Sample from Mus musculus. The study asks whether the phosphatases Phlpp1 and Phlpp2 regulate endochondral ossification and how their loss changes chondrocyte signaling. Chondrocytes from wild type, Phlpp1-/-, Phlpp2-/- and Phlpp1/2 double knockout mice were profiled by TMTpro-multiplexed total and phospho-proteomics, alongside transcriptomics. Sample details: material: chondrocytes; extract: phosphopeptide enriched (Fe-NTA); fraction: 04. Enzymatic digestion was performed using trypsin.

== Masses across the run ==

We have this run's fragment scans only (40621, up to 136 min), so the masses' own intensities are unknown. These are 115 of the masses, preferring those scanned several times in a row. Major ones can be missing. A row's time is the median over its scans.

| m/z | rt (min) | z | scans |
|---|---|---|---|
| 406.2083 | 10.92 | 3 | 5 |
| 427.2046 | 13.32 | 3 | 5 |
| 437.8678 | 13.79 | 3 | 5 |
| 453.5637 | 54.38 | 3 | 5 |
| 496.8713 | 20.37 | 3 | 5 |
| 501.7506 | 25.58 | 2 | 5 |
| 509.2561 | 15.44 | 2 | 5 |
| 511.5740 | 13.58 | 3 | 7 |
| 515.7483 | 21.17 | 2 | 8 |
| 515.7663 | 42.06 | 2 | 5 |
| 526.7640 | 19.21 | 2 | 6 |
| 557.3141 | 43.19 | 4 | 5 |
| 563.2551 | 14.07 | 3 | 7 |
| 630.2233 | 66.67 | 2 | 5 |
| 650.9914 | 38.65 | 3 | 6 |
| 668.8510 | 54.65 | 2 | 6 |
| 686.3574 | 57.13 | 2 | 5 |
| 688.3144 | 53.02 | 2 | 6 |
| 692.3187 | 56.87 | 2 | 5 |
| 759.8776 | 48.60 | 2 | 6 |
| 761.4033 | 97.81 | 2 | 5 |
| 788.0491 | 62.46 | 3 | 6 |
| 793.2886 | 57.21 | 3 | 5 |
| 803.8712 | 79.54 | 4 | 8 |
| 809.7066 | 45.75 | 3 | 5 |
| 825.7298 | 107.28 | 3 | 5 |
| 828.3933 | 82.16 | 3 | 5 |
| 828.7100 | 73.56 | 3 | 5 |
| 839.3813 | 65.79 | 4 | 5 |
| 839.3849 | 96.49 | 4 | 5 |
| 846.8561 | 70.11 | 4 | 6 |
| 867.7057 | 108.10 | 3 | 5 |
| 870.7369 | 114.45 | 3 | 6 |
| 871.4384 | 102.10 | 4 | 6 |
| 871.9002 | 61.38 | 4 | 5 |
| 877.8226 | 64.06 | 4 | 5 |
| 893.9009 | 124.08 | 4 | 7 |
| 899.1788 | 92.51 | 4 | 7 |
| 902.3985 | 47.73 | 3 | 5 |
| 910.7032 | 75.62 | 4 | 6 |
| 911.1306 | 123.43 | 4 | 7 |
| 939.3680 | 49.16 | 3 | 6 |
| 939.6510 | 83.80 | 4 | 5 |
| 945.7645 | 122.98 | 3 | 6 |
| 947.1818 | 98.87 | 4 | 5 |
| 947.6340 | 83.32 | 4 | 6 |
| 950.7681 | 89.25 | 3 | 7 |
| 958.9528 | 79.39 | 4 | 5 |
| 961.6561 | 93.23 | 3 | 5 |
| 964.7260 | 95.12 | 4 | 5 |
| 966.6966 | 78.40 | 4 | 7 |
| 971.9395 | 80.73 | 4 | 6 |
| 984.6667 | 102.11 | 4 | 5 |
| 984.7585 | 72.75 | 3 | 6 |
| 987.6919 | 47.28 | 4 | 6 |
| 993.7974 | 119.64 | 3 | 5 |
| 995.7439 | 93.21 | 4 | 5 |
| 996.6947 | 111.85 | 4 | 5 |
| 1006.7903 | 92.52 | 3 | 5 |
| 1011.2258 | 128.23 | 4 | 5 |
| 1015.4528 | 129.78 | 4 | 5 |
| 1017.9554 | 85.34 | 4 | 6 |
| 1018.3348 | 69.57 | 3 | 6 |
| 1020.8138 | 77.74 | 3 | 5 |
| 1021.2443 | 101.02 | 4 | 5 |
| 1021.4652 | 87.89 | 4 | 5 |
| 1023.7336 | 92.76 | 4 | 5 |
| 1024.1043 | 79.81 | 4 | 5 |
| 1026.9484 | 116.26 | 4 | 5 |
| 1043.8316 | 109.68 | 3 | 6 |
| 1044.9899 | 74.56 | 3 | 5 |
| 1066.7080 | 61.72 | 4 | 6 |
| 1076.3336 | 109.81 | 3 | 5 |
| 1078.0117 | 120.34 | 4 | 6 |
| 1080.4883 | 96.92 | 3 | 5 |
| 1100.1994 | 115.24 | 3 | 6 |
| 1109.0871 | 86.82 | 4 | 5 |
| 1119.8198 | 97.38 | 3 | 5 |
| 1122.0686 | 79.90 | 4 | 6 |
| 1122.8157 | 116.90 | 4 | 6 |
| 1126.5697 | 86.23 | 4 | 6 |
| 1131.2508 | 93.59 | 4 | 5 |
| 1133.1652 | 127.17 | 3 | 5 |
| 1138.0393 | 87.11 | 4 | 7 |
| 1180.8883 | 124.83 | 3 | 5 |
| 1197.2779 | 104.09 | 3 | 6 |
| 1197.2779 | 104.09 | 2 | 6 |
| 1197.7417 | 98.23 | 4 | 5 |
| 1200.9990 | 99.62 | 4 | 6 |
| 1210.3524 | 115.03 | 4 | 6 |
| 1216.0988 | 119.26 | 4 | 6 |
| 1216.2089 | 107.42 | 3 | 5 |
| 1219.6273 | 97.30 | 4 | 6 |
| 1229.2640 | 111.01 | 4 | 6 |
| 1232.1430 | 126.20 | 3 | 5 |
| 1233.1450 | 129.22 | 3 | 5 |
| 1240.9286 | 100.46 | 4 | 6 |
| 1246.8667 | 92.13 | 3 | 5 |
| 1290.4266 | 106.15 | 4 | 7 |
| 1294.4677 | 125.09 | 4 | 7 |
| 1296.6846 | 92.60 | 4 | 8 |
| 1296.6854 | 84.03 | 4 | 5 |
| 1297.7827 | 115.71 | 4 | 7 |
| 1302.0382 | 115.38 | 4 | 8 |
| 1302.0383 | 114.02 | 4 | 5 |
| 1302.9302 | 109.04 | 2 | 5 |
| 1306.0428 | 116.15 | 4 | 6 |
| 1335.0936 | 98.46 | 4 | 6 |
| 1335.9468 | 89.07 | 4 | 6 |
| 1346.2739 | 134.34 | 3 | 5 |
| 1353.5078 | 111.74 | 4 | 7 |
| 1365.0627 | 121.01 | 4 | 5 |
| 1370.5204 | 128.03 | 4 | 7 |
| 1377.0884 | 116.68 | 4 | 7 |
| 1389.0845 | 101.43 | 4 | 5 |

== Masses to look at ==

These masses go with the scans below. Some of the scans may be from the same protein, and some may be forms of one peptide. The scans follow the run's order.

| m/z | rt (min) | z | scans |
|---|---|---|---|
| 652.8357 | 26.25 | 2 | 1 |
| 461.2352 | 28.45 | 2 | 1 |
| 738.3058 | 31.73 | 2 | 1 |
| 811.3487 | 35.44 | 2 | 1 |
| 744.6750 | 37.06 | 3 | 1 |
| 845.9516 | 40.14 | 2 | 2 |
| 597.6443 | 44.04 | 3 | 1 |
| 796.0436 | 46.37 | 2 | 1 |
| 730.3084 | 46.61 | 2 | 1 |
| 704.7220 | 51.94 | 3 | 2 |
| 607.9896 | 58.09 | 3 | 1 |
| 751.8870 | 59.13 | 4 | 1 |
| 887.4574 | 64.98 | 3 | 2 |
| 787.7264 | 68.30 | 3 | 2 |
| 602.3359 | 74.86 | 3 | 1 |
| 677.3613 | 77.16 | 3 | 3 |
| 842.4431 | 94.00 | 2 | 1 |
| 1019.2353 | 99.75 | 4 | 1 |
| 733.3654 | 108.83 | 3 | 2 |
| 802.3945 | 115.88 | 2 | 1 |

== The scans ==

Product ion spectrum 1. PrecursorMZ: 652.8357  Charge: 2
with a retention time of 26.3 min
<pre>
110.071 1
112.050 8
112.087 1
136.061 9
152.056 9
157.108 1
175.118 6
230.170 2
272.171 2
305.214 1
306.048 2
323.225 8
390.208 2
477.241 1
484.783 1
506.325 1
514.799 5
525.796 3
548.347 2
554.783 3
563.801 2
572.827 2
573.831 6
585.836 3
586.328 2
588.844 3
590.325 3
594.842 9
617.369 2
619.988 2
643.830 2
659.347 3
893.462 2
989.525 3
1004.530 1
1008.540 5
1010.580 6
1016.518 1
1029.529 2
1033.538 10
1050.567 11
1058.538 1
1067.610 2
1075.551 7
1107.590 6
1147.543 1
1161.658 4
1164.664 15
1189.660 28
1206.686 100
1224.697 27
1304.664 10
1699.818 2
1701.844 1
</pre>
Proposed peptide: [+304.2071]-SRS[+79.9663]LSGTGR
Estimated confidence: high
Peak assignments:
  175.118 y1 +R
  390.208 y4 +GTG
  477.241 y5 +S
  590.325 y6 +L
  548.347 b2 +[+304.2071]-SR
  157.108 y1-H2O
  659.347 y7-H3PO4
  617.369 b3-H3PO4
  643.830 precursor-H2O 2+
  1304.664 precursor
  112.087 imm(R-NH3)
  305.214 cleaved tag

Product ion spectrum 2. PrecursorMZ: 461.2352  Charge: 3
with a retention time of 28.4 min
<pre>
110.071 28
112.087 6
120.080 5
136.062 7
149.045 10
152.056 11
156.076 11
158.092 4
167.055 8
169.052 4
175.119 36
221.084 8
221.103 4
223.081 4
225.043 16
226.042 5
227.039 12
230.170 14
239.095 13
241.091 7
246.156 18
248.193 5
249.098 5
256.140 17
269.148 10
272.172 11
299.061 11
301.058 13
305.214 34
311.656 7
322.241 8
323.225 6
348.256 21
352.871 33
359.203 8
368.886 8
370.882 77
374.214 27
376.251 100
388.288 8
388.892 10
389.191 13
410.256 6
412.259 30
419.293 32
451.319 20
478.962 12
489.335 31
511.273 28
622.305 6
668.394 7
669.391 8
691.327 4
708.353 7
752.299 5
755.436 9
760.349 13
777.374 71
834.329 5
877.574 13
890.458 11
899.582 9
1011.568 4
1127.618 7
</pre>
Proposed peptide: [+304.2071]-ALSS[+79.9663]QHQAR
Estimated confidence: high
Runners-up: [+304.2071]-ALS[+79.9663]SQHQAR [very low]
Peak assignments, taking the likeliest candidate:
  175.119 y1 +R
  246.156 y2 +A
  374.214 y3 +Q
  511.273 y4 +H
  256.140 y4 2+
  376.251 b1 +[+304.2071]-A
  489.335 b2 +L
  158.092 y1-NH3
  622.305 y5-NH3
  311.656 y5-NH3 2+
  708.353 y6-H3PO4
  348.256 a1
  110.071 imm(H)
  112.087 imm(R-NH3)
  305.214 cleaved tag

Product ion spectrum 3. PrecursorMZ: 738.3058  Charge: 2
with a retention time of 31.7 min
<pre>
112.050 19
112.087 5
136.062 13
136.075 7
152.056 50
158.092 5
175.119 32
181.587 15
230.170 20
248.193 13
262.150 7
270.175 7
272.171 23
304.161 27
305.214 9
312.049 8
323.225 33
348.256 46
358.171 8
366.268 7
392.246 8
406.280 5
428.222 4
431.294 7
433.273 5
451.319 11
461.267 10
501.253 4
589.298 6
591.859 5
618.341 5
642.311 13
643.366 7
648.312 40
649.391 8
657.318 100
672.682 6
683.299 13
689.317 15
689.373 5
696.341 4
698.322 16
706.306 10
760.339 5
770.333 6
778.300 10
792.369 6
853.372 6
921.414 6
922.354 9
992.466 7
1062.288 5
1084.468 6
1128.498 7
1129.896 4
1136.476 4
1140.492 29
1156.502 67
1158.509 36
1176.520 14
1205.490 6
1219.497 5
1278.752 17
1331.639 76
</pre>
Proposed peptide: [+304.2071]-SS[+79.9663]M[+15.9949]SSYEER
Estimated confidence: moderate
Peak assignments:
  175.119 y1 +R
  304.161 y2 +E
  683.299 y5 +SYE
  770.333 y6 +S
  392.246 b1 +[+304.2071]-S
  158.092 y1-NH3
  853.372 y7-CH4SO
  461.267 b2-H3PO4
  689.317 precursor-H3PO4 2+
  706.306 precursor-CH4SO 2+
  112.087 imm(R-NH3)
  136.075 imm(Y)
  305.214 cleaved tag

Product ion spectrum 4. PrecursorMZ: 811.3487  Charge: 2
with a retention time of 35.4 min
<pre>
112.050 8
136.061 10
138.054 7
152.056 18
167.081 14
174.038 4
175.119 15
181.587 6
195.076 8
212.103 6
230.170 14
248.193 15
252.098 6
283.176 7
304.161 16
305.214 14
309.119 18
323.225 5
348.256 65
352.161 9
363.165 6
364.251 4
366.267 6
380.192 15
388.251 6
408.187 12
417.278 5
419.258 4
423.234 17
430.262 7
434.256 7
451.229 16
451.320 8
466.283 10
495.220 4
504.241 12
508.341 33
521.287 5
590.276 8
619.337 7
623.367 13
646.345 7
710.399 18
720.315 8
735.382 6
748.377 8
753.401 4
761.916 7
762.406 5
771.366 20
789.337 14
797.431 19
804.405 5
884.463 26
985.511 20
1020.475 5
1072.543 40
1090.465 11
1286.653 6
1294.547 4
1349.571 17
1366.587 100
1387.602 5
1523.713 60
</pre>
Proposed peptide: [+304.2071]-ESVDS[+79.9663]SEAEER
Estimated confidence: high
Peak assignments:
  175.119 y1 +R
  304.161 y2 +E
  504.241 y4 +AE
  720.315 y6 +SE
  434.256 b1 +[+304.2071]-E
  521.287 b2 +S
  735.382 b4 +VD
  789.337 y7-H3PO4
  1090.465 y10-H3PO4
  804.405 b5-H3PO4
  1020.475 b7-H3PO4
  305.214 cleaved tag

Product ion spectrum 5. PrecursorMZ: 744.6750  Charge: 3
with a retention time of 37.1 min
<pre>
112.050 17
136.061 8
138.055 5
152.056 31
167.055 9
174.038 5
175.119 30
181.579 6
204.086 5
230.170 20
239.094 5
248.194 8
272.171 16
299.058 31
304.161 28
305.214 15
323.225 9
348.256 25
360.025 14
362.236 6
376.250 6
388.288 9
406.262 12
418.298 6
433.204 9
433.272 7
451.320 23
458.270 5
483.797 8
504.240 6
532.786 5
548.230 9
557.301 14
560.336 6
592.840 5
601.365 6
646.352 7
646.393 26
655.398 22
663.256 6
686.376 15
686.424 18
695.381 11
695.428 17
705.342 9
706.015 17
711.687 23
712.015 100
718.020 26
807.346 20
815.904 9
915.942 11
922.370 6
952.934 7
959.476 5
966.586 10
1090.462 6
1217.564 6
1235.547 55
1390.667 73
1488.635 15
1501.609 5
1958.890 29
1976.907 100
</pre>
Relative to scan 4, this peptide measures about 610.32 Da heavier. The peaks in common include that scan's y1, y2 and y4.
Proposed peptide: [+304.2071]-AGPAASRES[+79.9663]VDSSEAEER
Estimated confidence: high
Peak assignments:
  175.119 y1 +R
  304.161 y2 +E
  433.204 y3 +E
  504.240 y4 +A
  807.346 y7 +SSE
  922.370 y8 +D
  376.250 b1 +[+304.2071]-A
  433.272 b2 +G
  601.365 b4 +PA
  458.270 b7 2+ +ASR
  1090.462 y10-H3PO4
  557.301 b9-H3PO4 2+
  815.904 b14-H3PO4 2+
  915.942 b16-H3PO4 2+
  348.256 a1
  712.015 precursor-H3PO4 3+
  305.214 cleaved tag

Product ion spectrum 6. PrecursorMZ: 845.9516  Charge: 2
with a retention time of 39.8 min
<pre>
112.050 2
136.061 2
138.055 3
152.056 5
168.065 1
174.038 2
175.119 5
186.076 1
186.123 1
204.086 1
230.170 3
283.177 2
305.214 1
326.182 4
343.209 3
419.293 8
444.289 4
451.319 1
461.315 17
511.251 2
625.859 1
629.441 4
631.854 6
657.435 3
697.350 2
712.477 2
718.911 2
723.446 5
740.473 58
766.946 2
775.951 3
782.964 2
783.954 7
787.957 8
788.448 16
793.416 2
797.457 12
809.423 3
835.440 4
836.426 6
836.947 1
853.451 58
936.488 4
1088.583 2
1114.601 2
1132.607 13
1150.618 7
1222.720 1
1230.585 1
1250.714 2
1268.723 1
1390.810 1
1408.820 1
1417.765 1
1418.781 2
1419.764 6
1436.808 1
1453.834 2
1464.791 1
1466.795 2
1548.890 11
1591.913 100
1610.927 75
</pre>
Proposed peptide: [+304.2071]-RPVT[+79.9663]PPSQTPAR
Estimated confidence: high
Peak assignments:
  175.119 y1 +R
  343.209 y3 +PA
  853.451 y8
  1230.585 y11 +PVT[+79.9663]
  461.315 b1 +[+304.2071]-R
  657.435 b3 +PV
  326.182 y3-NH3
  835.440 y8-H2O
  836.426 y8-NH3
  936.488 y9-H3PO4
  1132.607 y11-H3PO4
  740.473 b4-H3PO4
  1250.714 b9-H3PO4
  625.859 b9-H3PO4 2+
  629.441 a3
  836.947 precursor-H2O 2+
  511.251 internal-PPSQT
  305.214 cleaved tag

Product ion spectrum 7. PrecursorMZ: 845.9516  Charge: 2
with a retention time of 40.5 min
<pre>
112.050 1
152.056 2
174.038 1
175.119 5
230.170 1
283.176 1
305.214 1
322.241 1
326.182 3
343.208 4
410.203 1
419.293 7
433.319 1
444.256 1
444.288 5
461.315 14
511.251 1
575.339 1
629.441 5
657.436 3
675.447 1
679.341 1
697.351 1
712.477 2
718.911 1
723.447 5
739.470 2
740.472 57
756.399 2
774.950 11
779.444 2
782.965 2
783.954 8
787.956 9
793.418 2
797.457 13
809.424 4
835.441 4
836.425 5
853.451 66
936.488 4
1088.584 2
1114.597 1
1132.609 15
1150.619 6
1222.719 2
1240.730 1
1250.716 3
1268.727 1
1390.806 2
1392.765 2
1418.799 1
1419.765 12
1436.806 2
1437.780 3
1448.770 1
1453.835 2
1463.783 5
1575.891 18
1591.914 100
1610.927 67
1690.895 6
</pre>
Same precursor as scan 6. Recurring here: that scan's b1, b3, y1, y3 and y8.
Proposed peptide: [+304.2071]-RPVT[+79.9663]PPSQTPAR
Estimated confidence: very high
Peak assignments:
  175.119 y1 +R
  343.208 y3 +PA
  444.256 y4 +T
  756.399 y7 +PSQ
  853.451 y8 +P
  461.315 b1 +[+304.2071]-R
  657.436 b3 +PV
  326.182 y3-NH3
  835.441 y8-H2O
  836.425 y8-NH3
  936.488 y9-H3PO4
  1132.609 y11-H3PO4
  740.472 b4-H3PO4
  575.339 b8-H3PO4 2+
  1250.716 b9-H3PO4
  1418.799 b11-H3PO4
  433.319 a1
  629.441 a3
  1690.895 precursor
  410.203 internal-PPSQ
  511.251 internal-PPSQT
  305.214 cleaved tag

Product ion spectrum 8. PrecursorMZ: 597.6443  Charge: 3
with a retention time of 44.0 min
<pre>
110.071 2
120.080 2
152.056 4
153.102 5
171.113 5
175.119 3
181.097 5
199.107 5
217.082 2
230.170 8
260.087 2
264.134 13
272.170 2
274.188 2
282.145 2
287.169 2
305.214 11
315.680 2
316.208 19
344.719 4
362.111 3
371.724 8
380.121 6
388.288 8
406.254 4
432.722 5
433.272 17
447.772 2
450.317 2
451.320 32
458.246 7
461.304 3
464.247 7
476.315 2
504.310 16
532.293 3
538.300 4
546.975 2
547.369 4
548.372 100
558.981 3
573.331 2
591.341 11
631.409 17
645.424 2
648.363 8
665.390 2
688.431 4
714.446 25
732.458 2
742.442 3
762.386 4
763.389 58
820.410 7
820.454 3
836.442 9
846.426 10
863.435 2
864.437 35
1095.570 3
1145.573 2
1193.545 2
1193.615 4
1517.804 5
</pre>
Proposed peptide: [+304.2071]-QASGDTPTT[+79.9663]PK[+304.2071]
Estimated confidence: very high
Peak assignments:
  451.320 y1 +K[+304.2071]
  548.372 y2 +P
  464.247 y5 2+ +PTT[+79.9663]
  433.272 b1 +[+304.2071]-Q
  504.310 b2 +A
  591.341 b3 +S
  648.363 b4 +G
  763.389 b5 +D
  864.437 b6 +T
  631.409 y3-H3PO4
  316.208 y3-H3PO4 2+
  732.458 y4-H3PO4
  573.331 b3-H2O
  846.426 b6-H2O
  1145.573 b9-H3PO4
  476.315 a2
  836.442 a6
  171.113 internal-TP-CO
  181.097 internal-TP-H2O
  199.107 internal-TP
  217.082 internal-DT
  260.087 internal-SGD
  362.111 internal-PTT[+79.9663]-H2O
  380.121 internal-PTT[+79.9663]
  305.214 cleaved tag

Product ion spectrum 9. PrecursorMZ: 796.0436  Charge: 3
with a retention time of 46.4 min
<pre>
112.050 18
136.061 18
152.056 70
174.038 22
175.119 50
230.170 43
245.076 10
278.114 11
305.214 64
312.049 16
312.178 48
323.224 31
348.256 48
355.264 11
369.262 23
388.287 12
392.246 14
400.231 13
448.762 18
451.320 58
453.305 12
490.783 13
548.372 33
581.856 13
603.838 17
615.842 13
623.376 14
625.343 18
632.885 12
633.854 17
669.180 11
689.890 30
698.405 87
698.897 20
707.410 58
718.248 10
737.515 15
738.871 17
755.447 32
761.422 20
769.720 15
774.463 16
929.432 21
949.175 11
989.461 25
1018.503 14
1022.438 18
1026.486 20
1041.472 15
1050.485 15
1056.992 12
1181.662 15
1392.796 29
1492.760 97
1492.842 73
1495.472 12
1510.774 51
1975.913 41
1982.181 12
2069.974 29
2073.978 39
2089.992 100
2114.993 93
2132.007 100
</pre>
Proposed peptide: [+304.2071]-SMS[+79.9663]ADEDLQEPSRRPQR
Estimated confidence: moderate
Runners-up: [+304.2071]-S[+79.9663]MSADEDLQEPSRRPQR [very low]
Peak assignments, taking the likeliest candidate:
  175.119 y1 +R
  400.231 y3 +PQ
  448.762 y7 2+
  633.854 y10 2+ +LQE
  1510.774 y12 +ED
  392.246 b1 +[+304.2071]-S
  625.343 y10-NH3 2+
  1492.760 y12-H2O
  1022.438 b7-H3PO4
  305.214 cleaved tag

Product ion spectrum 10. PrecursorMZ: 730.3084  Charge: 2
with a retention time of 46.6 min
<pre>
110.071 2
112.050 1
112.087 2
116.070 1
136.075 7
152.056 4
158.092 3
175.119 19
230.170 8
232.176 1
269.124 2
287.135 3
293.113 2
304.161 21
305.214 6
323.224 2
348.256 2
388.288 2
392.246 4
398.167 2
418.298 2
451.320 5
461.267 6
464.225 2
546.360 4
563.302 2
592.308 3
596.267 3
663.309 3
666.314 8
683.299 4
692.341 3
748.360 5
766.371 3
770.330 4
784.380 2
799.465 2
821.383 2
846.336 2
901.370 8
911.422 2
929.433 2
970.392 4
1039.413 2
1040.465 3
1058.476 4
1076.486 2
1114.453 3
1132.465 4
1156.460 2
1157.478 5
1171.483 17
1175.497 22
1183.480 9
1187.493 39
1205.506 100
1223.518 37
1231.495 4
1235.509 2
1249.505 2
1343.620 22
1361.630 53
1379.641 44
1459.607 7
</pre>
Proposed peptide: [+304.2071]-SS[+79.9663]MSSYEER
Estimated confidence: very high
Peak assignments:
  175.119 y1 +R
  304.161 y2 +E
  596.267 y4 +YE
  683.299 y5 +S
  770.330 y6 +S
  901.370 y7 +M
  392.246 b1 +[+304.2071]-S
  1156.460 b7
  158.092 y1-NH3
  287.135 y2-NH3
  970.392 y8-H3PO4
  461.267 b2-H3PO4
  592.308 b3-H3PO4
  766.371 b5-H3PO4
  846.336 b5-H2O
  929.433 b6-H3PO4
  1058.476 b7-H3PO4
  1459.607 precursor
  112.087 imm(R-NH3)
  136.075 imm(Y)
  305.214 cleaved tag

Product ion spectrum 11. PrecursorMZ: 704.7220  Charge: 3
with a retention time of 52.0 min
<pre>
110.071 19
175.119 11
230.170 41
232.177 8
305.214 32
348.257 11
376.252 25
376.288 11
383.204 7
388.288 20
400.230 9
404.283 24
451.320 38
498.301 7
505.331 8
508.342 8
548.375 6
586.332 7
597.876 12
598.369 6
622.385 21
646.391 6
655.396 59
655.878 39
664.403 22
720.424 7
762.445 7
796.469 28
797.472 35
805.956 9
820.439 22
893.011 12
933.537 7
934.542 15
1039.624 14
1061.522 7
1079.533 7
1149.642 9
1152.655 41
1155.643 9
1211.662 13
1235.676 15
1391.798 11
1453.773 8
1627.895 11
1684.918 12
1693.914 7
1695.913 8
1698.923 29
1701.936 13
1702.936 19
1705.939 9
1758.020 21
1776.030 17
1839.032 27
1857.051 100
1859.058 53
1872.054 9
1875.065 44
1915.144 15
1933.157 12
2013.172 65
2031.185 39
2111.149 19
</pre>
Proposed peptide: [+304.2071]-VTAEDK[+304.2071]GT[+79.9663]GNK[+304.2071]
Estimated confidence: very high
Peak assignments:
  451.320 y1 +K[+304.2071]
  622.385 y3 +GN
  404.283 b1 +[+304.2071]-V
  505.331 b2 +T
  820.439 b5 +AED
  762.445 y5-H3PO4
  597.876 y6-H3PO4 2+
  805.956 y10-H3PO4 2+
  376.288 a1
  548.375 a3
  305.214 cleaved tag

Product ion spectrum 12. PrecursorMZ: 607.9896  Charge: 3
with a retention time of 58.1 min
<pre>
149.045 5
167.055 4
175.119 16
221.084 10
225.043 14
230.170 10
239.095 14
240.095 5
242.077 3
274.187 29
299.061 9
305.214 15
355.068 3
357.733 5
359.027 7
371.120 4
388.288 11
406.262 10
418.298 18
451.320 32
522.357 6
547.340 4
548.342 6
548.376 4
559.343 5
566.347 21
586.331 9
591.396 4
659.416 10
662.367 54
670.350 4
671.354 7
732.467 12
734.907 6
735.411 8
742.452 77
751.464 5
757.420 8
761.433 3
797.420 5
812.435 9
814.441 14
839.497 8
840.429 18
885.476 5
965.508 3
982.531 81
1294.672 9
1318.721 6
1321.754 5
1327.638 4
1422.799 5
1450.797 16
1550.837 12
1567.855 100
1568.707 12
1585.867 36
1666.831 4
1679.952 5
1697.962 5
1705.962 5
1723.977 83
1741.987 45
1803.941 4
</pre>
Proposed peptide: [+304.2071]-TPRT[+79.9663]PAGPSLGEVR
Estimated confidence: very high
Peak assignments:
  175.119 y1 +R
  274.187 y2 +V
  757.420 y7
  814.441 y8 +G
  885.476 y9 +A
  982.531 y10 +P
  406.262 b1 +[+304.2071]-T
  659.416 b3 +PR
  840.429 b4 +T[+79.9663]
  797.420 y8-NH3
  965.508 y10-NH3
  1318.721 y13-H3PO4
  742.452 b4-H3PO4
  839.497 b5-H3PO4
  1321.754 b11-H3PO4
  1450.797 b12-H3PO4
  812.435 a4
  305.214 cleaved tag

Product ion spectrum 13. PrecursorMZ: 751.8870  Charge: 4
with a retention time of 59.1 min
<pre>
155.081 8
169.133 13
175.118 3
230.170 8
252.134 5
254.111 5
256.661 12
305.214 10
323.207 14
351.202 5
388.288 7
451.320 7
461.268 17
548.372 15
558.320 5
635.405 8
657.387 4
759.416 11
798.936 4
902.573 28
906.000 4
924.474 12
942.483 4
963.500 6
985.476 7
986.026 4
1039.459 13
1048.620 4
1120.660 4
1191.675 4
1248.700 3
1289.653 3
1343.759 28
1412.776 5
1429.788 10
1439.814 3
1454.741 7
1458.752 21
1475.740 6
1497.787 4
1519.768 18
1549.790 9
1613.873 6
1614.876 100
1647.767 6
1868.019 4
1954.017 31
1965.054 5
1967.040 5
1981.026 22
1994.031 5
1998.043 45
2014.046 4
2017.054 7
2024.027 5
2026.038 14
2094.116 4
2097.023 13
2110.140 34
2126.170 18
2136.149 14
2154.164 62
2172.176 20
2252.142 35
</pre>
Proposed peptide: [+304.2071]-SS[+79.9663]PPATDPGPVPSSPSQEPPTK[+304.2071]R
Estimated confidence: high
Runners-up: [+304.2071]-S[+79.9663]SPPATDPGPVPSSPSQEPPTK[+304.2071]R [very low]
Peak assignments, taking the likeliest candidate:
  175.118 y1 +R
  902.573 y5
  1343.759 y9
  759.416 y11 2+ +SS
  1614.876 y12 +P
  906.000 y14 2+ +PV
  1868.019 y15 +G
  1965.054 y16 +P
  1412.776 y10-H2O
  798.936 y12-H2O 2+
  461.268 b2-H3PO4
  558.320 b3-H3PO4
  942.483 b7-H3PO4
  252.134 internal-PGP
  351.202 internal-PGPV
  305.214 cleaved tag

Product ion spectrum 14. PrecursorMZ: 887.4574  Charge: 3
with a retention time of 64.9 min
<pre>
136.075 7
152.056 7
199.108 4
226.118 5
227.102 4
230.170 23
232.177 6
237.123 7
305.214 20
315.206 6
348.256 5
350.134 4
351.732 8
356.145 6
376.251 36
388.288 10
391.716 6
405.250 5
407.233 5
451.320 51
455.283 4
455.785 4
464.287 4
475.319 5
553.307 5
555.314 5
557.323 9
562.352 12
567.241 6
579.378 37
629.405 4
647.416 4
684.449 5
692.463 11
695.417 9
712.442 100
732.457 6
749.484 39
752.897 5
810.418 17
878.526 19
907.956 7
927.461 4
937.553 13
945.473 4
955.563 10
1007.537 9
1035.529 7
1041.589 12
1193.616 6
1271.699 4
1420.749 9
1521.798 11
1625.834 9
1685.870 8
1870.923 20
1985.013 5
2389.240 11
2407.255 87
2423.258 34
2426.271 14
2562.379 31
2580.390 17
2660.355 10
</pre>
Proposed peptide: [+304.2071]-APRT[+79.9663]PQPEEGATYEGIQK[+304.2071]
Estimated confidence: very high
Peak assignments:
  451.320 y1 +K[+304.2071]
  579.378 y2 +Q
  692.463 y3 +I
  749.484 y4 +G
  878.526 y5 +E
  1041.589 y6 +Y
  1625.834 y12
  376.251 b1 +[+304.2071]-A
  629.405 b3 +PR
  315.206 b3 2+
  810.418 b4 +T[+79.9663]
  1035.529 b6 +PQ
  562.352 y2-NH3
  732.457 y4-NH3
  712.442 b4-H3PO4
  405.250 b5-H3PO4 2+
  937.553 b6-H3PO4
  1420.749 b11-H3PO4
  1521.798 b12-H3PO4
  1870.923 b15-H3PO4
  348.256 a1
  1007.537 a6
  2660.355 precursor
  199.108 internal-PE-CO
  226.118 internal-PQ
  227.102 internal-PE
  350.134 internal-YEG
  356.145 internal-PEE
  136.075 imm(Y)
  305.214 cleaved tag

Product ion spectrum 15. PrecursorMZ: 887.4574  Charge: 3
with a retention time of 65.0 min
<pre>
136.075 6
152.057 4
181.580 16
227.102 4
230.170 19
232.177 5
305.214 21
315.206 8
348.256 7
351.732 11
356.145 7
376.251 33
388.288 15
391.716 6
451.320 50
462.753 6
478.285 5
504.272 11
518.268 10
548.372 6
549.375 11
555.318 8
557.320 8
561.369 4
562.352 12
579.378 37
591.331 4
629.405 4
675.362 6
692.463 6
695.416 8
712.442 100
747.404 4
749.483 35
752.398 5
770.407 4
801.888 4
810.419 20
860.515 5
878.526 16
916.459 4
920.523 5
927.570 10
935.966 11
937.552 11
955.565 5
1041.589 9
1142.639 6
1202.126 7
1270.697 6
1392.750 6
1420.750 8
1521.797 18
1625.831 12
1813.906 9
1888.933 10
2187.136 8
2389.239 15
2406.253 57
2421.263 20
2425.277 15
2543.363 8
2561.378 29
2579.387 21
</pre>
The same precursor as scan 14 and at about the same time. Shared peaks include that scan's b4, y1, y2, y3, y4, y5, y6 and y12.
Proposed peptide: [+304.2071]-APRT[+79.9663]PQPEEGATYEGIQK[+304.2071]
Estimated confidence: very high
Peak assignments:
  451.320 y1 +K[+304.2071]
  579.378 y2 +Q
  692.463 y3 +I
  749.483 y4 +G
  878.526 y5 +E
  1041.589 y6 +Y
  1142.639 y7 +T
  1270.697 y9 +GA
  1625.831 y12 +PEE
  376.251 b1 +[+304.2071]-A
  629.405 b3 +PR
  315.206 b3 2+
  810.419 b4 +T[+79.9663]
  518.268 b6 2+ +PQ
  561.369 y2-H2O
  562.352 y2-NH3
  860.515 y5-H2O
  2187.136 y17-H3PO4
  712.442 b4-H3PO4
  937.552 b6-H3PO4
  675.362 b10-H3PO4 2+
  1420.750 b11-H3PO4
  1521.797 b12-H3PO4
  1813.906 b14-H3PO4
  935.966 b15-H3PO4 2+
  348.256 a1
  227.102 internal-PE
  356.145 internal-PEE
  136.075 imm(Y)
  305.214 cleaved tag

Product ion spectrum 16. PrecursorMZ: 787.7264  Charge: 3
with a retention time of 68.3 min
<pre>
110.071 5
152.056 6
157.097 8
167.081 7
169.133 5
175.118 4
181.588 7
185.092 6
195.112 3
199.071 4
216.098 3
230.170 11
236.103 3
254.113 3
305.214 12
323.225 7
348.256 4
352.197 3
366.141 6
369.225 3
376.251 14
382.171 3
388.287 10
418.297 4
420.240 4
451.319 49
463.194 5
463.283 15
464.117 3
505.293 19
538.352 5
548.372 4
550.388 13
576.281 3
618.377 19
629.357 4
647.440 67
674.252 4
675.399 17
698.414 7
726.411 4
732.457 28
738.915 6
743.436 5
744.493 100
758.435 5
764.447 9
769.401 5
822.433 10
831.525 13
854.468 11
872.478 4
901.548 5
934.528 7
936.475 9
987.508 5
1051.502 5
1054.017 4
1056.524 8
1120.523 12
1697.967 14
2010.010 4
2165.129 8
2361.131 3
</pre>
Proposed peptide: [+304.2071]-AELGM[+15.9949]NDS[+79.9663]PSQSPPVK[+304.2071]
Estimated confidence: high
Runners-up: [+304.2071]-AELGM[+15.9949]NDSPS[+79.9663]QSPPVK[+304.2071] [very low]
Peak assignments, taking the likeliest candidate:
  451.319 y1 +K[+304.2071]
  550.388 y2 +V
  647.440 y3 +P
  744.493 y4 +P
  831.525 y5 +S
  376.251 b1 +[+304.2071]-A
  505.293 b2 +E
  618.377 b3 +L
  675.399 b4 +G
  822.433 b5 +M[+15.9949]
  936.475 b6 +N
  1051.502 b7 +D
  758.435 b5-CH4SO
  872.478 b6-CH4SO
  987.508 b7-CH4SO
  1120.523 b8-H3PO4
  348.256 a1
  157.097 internal-PS-CO
  167.081 internal-PS-H2O
  185.092 internal-PS
  195.112 internal-PP
  216.098 internal-SQ
  305.214 cleaved tag

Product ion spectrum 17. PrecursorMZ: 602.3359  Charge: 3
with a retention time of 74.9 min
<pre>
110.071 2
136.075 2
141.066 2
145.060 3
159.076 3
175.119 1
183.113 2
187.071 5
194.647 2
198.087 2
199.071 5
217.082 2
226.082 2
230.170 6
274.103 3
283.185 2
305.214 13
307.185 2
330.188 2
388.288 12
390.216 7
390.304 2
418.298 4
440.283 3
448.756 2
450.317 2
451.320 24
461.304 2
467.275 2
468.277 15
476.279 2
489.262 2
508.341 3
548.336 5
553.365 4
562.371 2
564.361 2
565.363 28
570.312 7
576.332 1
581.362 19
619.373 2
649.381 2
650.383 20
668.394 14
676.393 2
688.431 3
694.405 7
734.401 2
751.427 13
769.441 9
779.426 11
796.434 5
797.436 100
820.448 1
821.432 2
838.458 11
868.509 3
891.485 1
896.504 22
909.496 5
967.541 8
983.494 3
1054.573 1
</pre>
Proposed peptide: [+304.2071]-YLSEVASGENK[+304.2071]
Estimated confidence: very high
Peak assignments:
  451.320 y1 +K[+304.2071]
  565.363 y2 +N
  283.185 y2 2+
  694.405 y3 +E
  751.427 y4 +G
  838.458 y5 +S
  909.496 y6 +A
  468.277 b1 +[+304.2071]-Y
  581.362 b2 +L
  668.394 b3 +S
  797.436 b4 +E
  896.504 b5 +V
  967.541 b6 +A
  1054.573 b7 +S
  548.336 y2-NH3
  676.393 y3-H2O
  734.401 y4-NH3
  820.448 y5-H2O
  821.432 y5-NH3
  891.485 y6-H2O
  650.383 b3-H2O
  779.426 b4-H2O
  440.283 a1
  553.365 a2
  769.441 a4
  868.509 a5
  141.066 internal-AS-H2O
  145.060 internal-SG
  159.076 internal-AS
  187.071 internal-GE
  199.071 internal-SE-H2O
  217.082 internal-SE
  274.103 internal-SGE
  136.075 imm(Y)
  305.214 cleaved tag

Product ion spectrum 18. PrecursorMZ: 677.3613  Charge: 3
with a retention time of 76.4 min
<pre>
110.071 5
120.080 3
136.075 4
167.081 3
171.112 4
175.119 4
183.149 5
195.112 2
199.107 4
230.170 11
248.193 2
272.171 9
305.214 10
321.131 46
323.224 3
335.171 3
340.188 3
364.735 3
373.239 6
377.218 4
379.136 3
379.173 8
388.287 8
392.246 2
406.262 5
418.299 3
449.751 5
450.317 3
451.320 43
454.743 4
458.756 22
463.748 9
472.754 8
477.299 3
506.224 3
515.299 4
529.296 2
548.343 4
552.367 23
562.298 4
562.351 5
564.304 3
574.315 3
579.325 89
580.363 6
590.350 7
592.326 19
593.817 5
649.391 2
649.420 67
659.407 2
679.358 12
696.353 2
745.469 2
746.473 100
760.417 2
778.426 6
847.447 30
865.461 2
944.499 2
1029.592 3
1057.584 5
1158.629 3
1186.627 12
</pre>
Proposed peptide: [+304.2071]-TADSVS[+79.9663]PLEPPTK[+304.2071]
Estimated confidence: very high
Peak assignments:
  451.320 y1 +K[+304.2071]
  552.367 y2 +T
  649.420 y3 +P
  746.473 y4 +P
  406.262 b1 +[+304.2071]-T
  477.299 b2 +A
  592.326 b3 +D
  679.358 b4 +S
  778.426 b5 +V
  364.735 y4-H2O 2+
  574.315 b3-H2O
  760.417 b5-H2O
  847.447 b6-H3PO4
  944.499 b7-H3PO4
  1057.584 b8-H3PO4
  1186.627 b9-H3PO4
  171.112 internal-PT-CO
  195.112 internal-PP
  199.107 internal-PT
  340.188 internal-PLE
  305.214 cleaved tag

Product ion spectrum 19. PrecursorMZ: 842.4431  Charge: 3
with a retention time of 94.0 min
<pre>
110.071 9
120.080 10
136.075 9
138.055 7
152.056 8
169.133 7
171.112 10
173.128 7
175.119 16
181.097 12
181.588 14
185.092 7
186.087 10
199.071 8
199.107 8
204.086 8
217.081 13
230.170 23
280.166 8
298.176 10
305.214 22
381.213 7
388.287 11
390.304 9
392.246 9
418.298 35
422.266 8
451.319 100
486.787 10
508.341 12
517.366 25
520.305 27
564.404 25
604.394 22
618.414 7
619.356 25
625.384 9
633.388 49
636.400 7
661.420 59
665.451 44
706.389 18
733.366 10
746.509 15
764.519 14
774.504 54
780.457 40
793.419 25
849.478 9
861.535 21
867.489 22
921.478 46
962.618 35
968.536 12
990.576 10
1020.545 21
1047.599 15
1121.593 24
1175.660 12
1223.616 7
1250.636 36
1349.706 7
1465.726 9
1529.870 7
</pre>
Proposed peptide: [+304.2071]-SQIFSTAS[+79.9663]DNQPTVTIK[+304.2071]
Estimated confidence: high
Runners-up: [+304.2071]-SQIFST[+79.9663]ASDNQPTVTIK[+304.2071] [very low]
Peak assignments, taking the likeliest candidate:
  451.319 y1 +K[+304.2071]
  564.404 y2 +I
  665.451 y3 +T
  764.519 y4 +V
  962.618 y6 +PT
  392.246 b1 +[+304.2071]-S
  520.305 b2 +Q
  633.388 b3 +I
  780.457 b4 +F
  867.489 b5 +S
  968.536 b6 +T
  746.509 y4-H2O
  849.478 b5-H2O
  1223.616 b9-H3PO4
  1465.726 b11-H3PO4
  280.166 internal-PTV-H2O
  298.176 internal-PTV
  120.080 imm(F)
  305.214 cleaved tag

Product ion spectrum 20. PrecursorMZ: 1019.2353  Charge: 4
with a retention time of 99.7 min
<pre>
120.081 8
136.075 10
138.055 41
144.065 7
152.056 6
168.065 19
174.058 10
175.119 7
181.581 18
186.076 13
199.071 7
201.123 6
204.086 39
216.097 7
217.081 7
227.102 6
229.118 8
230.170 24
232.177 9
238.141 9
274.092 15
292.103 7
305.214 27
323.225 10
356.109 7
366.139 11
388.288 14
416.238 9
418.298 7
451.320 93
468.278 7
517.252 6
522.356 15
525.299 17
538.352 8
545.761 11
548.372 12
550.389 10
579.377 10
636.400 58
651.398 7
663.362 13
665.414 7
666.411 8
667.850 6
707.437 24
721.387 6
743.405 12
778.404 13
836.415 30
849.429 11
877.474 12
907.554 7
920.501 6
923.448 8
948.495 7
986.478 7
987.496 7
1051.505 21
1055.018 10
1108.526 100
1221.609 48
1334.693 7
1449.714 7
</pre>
Proposed peptide: [+42.0106]-MDK[+304.2071]DSQGLLDSSLMAS[+79.9663]GTASRSEDEESLAGQK[+304.2071]
Estimated confidence: very low
Runners-up: [+42.0106]-MDK[+304.2071]DSQGLLDSSLMASGTAS[+79.9663]RSEDEESLAGQK[+304.2071] [very low]; [+42.0106]-MDK[+304.2071]DSQGLLDSSLMASGTASRS[+79.9663]EDEESLAGQK[+304.2071] [very low]; [+42.0106]-MDK[+304.2071]DSQGLLDSSLMASGT[+79.9663]ASRSEDEESLAGQK[+304.2071] [very low]
Peak assignments, taking the likeliest candidate:
  451.320 y1 +K[+304.2071]
  579.377 y2 +Q
  636.400 y3 +G
  707.437 y4 +A
  907.554 y6 +SL
  174.058 b1 +[+42.0106]-M
  721.387 b3 +DK[+304.2071]
  836.415 b4 +D
  923.448 b5 +S
  1051.505 b6 +Q
  1108.526 b7 +G
  1221.609 b8 +L
  1334.693 b9 +L
  667.850 b9 2+
  1449.714 b10 +D
  1055.018 y18-H3PO4 2+
  517.252 b6-H2O 2+
  545.761 b7-H2O 2+
  199.071 internal-SE-H2O
  201.123 internal-SL
  216.097 internal-SQ
  217.081 internal-SE
  229.118 internal-LD
  663.362 internal-DK[+304.2071]D
  305.214 cleaved tag

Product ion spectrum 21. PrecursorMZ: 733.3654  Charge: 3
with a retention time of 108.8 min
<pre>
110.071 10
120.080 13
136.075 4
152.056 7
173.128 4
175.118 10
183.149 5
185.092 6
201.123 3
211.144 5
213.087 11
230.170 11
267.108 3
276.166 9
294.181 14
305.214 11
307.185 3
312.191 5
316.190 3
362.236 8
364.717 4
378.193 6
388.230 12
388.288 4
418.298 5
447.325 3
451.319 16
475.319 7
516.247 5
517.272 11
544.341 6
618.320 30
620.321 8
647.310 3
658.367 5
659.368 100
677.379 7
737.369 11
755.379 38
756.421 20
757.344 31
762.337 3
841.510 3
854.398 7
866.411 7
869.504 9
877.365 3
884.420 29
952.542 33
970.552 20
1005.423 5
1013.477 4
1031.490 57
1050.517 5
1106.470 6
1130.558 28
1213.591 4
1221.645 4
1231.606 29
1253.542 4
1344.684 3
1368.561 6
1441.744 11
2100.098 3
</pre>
Proposed peptide: [+304.2071]-GIS[+79.9663]DPLTVFEHTEAAAR
Estimated confidence: very high
Peak assignments:
  175.118 y1 +R
  388.230 y4 +AAA
  517.272 y5 +E
  618.320 y6 +T
  755.379 y7 +H
  378.193 y7 2+
  884.420 y8 +E
  1031.490 y9 +F
  516.247 y9 2+
  1130.558 y10 +V
  1231.606 y11 +T
  1344.684 y12 +L
  1441.744 y13 +P
  362.236 b1 +[+304.2071]-G
  475.319 b2 +I
  757.344 b4 +S[+79.9663]D
  854.398 b5 +P
  737.369 y7-H2O
  866.411 y8-H2O
  1013.477 y9-H2O
  1213.591 y11-H2O
  544.341 b3-H3PO4
  659.368 b4-H3PO4
  756.421 b5-H3PO4
  869.504 b6-H3PO4
  970.552 b7-H3PO4
  1050.517 b7-H2O
  447.325 a2
  173.128 internal-TV-CO
  183.149 internal-PL-CO
  185.092 internal-DP-CO
  201.123 internal-TV
  211.144 internal-PL
  213.087 internal-DP
  267.108 internal-EH
  294.181 internal-PLT-H2O
  312.191 internal-PLT
  110.071 imm(H)
  120.080 imm(F)
  305.214 cleaved tag

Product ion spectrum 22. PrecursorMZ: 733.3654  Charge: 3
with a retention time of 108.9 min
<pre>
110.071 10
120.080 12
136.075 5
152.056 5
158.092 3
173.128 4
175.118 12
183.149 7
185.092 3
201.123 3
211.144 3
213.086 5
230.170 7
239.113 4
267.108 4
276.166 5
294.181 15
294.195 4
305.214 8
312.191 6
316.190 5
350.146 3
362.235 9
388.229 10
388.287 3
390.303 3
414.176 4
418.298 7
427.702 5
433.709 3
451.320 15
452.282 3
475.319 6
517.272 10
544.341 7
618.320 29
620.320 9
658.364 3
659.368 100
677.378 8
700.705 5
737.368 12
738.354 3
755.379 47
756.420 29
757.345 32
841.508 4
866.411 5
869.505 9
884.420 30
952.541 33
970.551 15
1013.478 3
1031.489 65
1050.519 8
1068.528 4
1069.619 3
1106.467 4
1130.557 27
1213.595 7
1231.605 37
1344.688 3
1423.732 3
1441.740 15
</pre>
Same precursor as scan 21 and at about the same time. Shared peaks include that scan's y6, y7, y8, y9, y10, y11, y12 and y13.
Proposed peptide: [+304.2071]-GIS[+79.9663]DPLTVFEHTEAAAR
Estimated confidence: very high
Peak assignments:
  175.118 y1 +R
  388.229 y4 +AAA
  517.272 y5 +E
  618.320 y6 +T
  755.379 y7 +H
  884.420 y8 +E
  1031.489 y9 +F
  1130.557 y10 +V
  1231.605 y11 +T
  1344.688 y12 +L
  1441.740 y13 +P
  362.235 b1 +[+304.2071]-G
  475.319 b2 +I
  757.345 b4 +S[+79.9663]D
  1068.528 b7 +PLT
  158.092 y1-NH3
  737.368 y7-H2O
  738.354 y7-NH3
  866.411 y8-H2O
  433.709 y8-H2O 2+
  1013.478 y9-H2O
  1213.595 y11-H2O
  1423.732 y13-H2O
  544.341 b3-H3PO4
  659.368 b4-H3PO4
  756.420 b5-H3PO4
  869.505 b6-H3PO4
  970.551 b7-H3PO4
  1050.519 b7-H2O
  1069.619 b8-H3PO4
  700.705 precursor-H3PO4 3+
  173.128 internal-TV-CO
  183.149 internal-PL-CO
  185.092 internal-DP-CO
  201.123 internal-TV
  211.144 internal-PL
  213.086 internal-DP
  239.113 internal-HT
  267.108 internal-EH
  294.181 internal-PLT-H2O
  312.191 internal-PLT
  414.176 internal-FEH
  110.071 imm(H)
  120.080 imm(F)
  305.214 cleaved tag

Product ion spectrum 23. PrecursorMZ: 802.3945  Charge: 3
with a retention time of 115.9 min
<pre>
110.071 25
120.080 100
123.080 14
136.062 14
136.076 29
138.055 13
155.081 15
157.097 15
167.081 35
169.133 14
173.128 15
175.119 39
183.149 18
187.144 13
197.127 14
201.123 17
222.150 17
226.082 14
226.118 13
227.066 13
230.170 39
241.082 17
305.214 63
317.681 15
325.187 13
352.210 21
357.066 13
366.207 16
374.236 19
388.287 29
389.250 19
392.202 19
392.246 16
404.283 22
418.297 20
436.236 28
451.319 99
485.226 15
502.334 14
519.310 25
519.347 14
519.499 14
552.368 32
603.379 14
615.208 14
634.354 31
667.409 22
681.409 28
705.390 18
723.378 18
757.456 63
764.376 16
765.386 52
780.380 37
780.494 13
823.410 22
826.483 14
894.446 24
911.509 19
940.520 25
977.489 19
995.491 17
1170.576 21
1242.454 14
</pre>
Proposed peptide: [+304.2071]-S[+79.9663]PLTILQDDNS[+79.9663]PGTLTLR
Estimated confidence: low
Runners-up: [+304.2071]-SPLT[+79.9663]ILQDDNS[+79.9663]PGTLTLR [low]
Peak assignments, taking the likeliest candidate:
  175.119 y1 +R
  389.250 y3 +TL
  502.334 y4 +L
  603.379 y5 +T
  757.456 y7 +PG
  826.483 y8-H3PO4
  940.520 y9-H3PO4
  1170.576 y11-H3PO4
  765.386 b4-H2O
  305.214 cleaved tag

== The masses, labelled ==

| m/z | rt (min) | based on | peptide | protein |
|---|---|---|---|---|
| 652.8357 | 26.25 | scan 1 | [+304.2071]-SRS[+79.9663]LSGTGR | RIKEN cDNA 5031439G07 gene (B1APX2) |
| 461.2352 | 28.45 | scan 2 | [+304.2071]-ALSS[+79.9663]QHQAR (site uncertain) | Hspa5 |
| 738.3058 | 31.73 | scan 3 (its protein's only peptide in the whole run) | [+304.2071]-SS[+79.9663]M[+15.9949]SSYEER (uncertain) | Fez2, if the peptide is right (rests on one peptide) |
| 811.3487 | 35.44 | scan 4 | [+304.2071]-ESVDS[+79.9663]SEAEER | RIKEN cDNA 5031439G07 gene (B1APX2) |
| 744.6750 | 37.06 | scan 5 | [+304.2071]-AGPAASRES[+79.9663]VDSSEAEER | RIKEN cDNA 5031439G07 gene (B1APX2) |
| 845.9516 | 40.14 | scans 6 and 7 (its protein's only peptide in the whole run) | [+304.2071]-RPVT[+79.9663]PPSQTPAR | Tssc4 (rests on one peptide) |
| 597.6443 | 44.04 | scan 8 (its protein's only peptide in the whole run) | [+304.2071]-QASGDTPTT[+79.9663]PK[+304.2071] | Cabin1 (rests on one peptide) |
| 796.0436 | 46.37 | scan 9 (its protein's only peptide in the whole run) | [+304.2071]-SMS[+79.9663]ADEDLQEPSRRPQR (uncertain) | Nelfe, if the peptide is right (rests on one peptide) |
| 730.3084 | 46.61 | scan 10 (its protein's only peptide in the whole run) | [+304.2071]-SS[+79.9663]MSSYEER | Fez2 (rests on one peptide) |
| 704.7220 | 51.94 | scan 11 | [+304.2071]-VTAEDK[+304.2071]GT[+79.9663]GNK[+304.2071] | Hspa5 |
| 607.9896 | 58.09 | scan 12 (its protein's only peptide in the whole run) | [+304.2071]-TPRT[+79.9663]PAGPSLGEVR | Pdcd7 (rests on one peptide) |
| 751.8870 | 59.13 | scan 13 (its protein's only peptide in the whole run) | [+304.2071]-SS[+79.9663]PPATDPGPVPSSPSQEPPTK[+304.2071]R (site uncertain) | Ubxn1 (rests on one peptide) |
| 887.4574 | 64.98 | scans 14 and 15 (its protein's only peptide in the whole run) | [+304.2071]-APRT[+79.9663]PQPEEGATYEGIQK[+304.2071] | Aldh1l2 (rests on one peptide) |
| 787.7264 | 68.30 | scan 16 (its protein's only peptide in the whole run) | [+304.2071]-AELGM[+15.9949]NDS[+79.9663]PSQSPPVK[+304.2071] (site uncertain) | Acss2 (rests on one peptide) |
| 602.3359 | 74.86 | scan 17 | [+304.2071]-YLSEVASGENK[+304.2071] | Ywhab |
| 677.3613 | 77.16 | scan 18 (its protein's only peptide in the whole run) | [+304.2071]-TADSVS[+79.9663]PLEPPTK[+304.2071] | Synrg (rests on one peptide) |
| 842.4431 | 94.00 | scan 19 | [+304.2071]-SQIFSTAS[+79.9663]DNQPTVTIK[+304.2071] (site uncertain) | Hspa5 |
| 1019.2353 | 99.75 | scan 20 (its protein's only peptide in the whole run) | [+42.0106]-MDK[+304.2071]DSQGLLDSSLMAS[+79.9663]GTASRSEDEESLAGQK[+304.2071] (only a guess) | Mcrs1, if the peptide is right (rests on one peptide) |
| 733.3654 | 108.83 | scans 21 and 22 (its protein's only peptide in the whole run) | [+304.2071]-GIS[+79.9663]DPLTVFEHTEAAAR | Agps (rests on one peptide) |
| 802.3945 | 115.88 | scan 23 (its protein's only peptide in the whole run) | [+304.2071]-S[+79.9663]PLTILQDDNS[+79.9663]PGTLTLR (site uncertain) | Cdca3 (rests on one peptide) |

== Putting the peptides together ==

- Scans 1, 4 and 5: 3 peptides of RIKEN cDNA 5031439G07 gene (5031439G07Rik, B1APX2). These scans cover residues 22-39 and 392-400 of its 447 residues.
- Scans 2, 11 and 19: 3 peptides of Endoplasmic reticulum chaperone BiP (Hspa5, P20029). These scans cover residues 299-307, 449-465 and 512-522 of its 655 residues.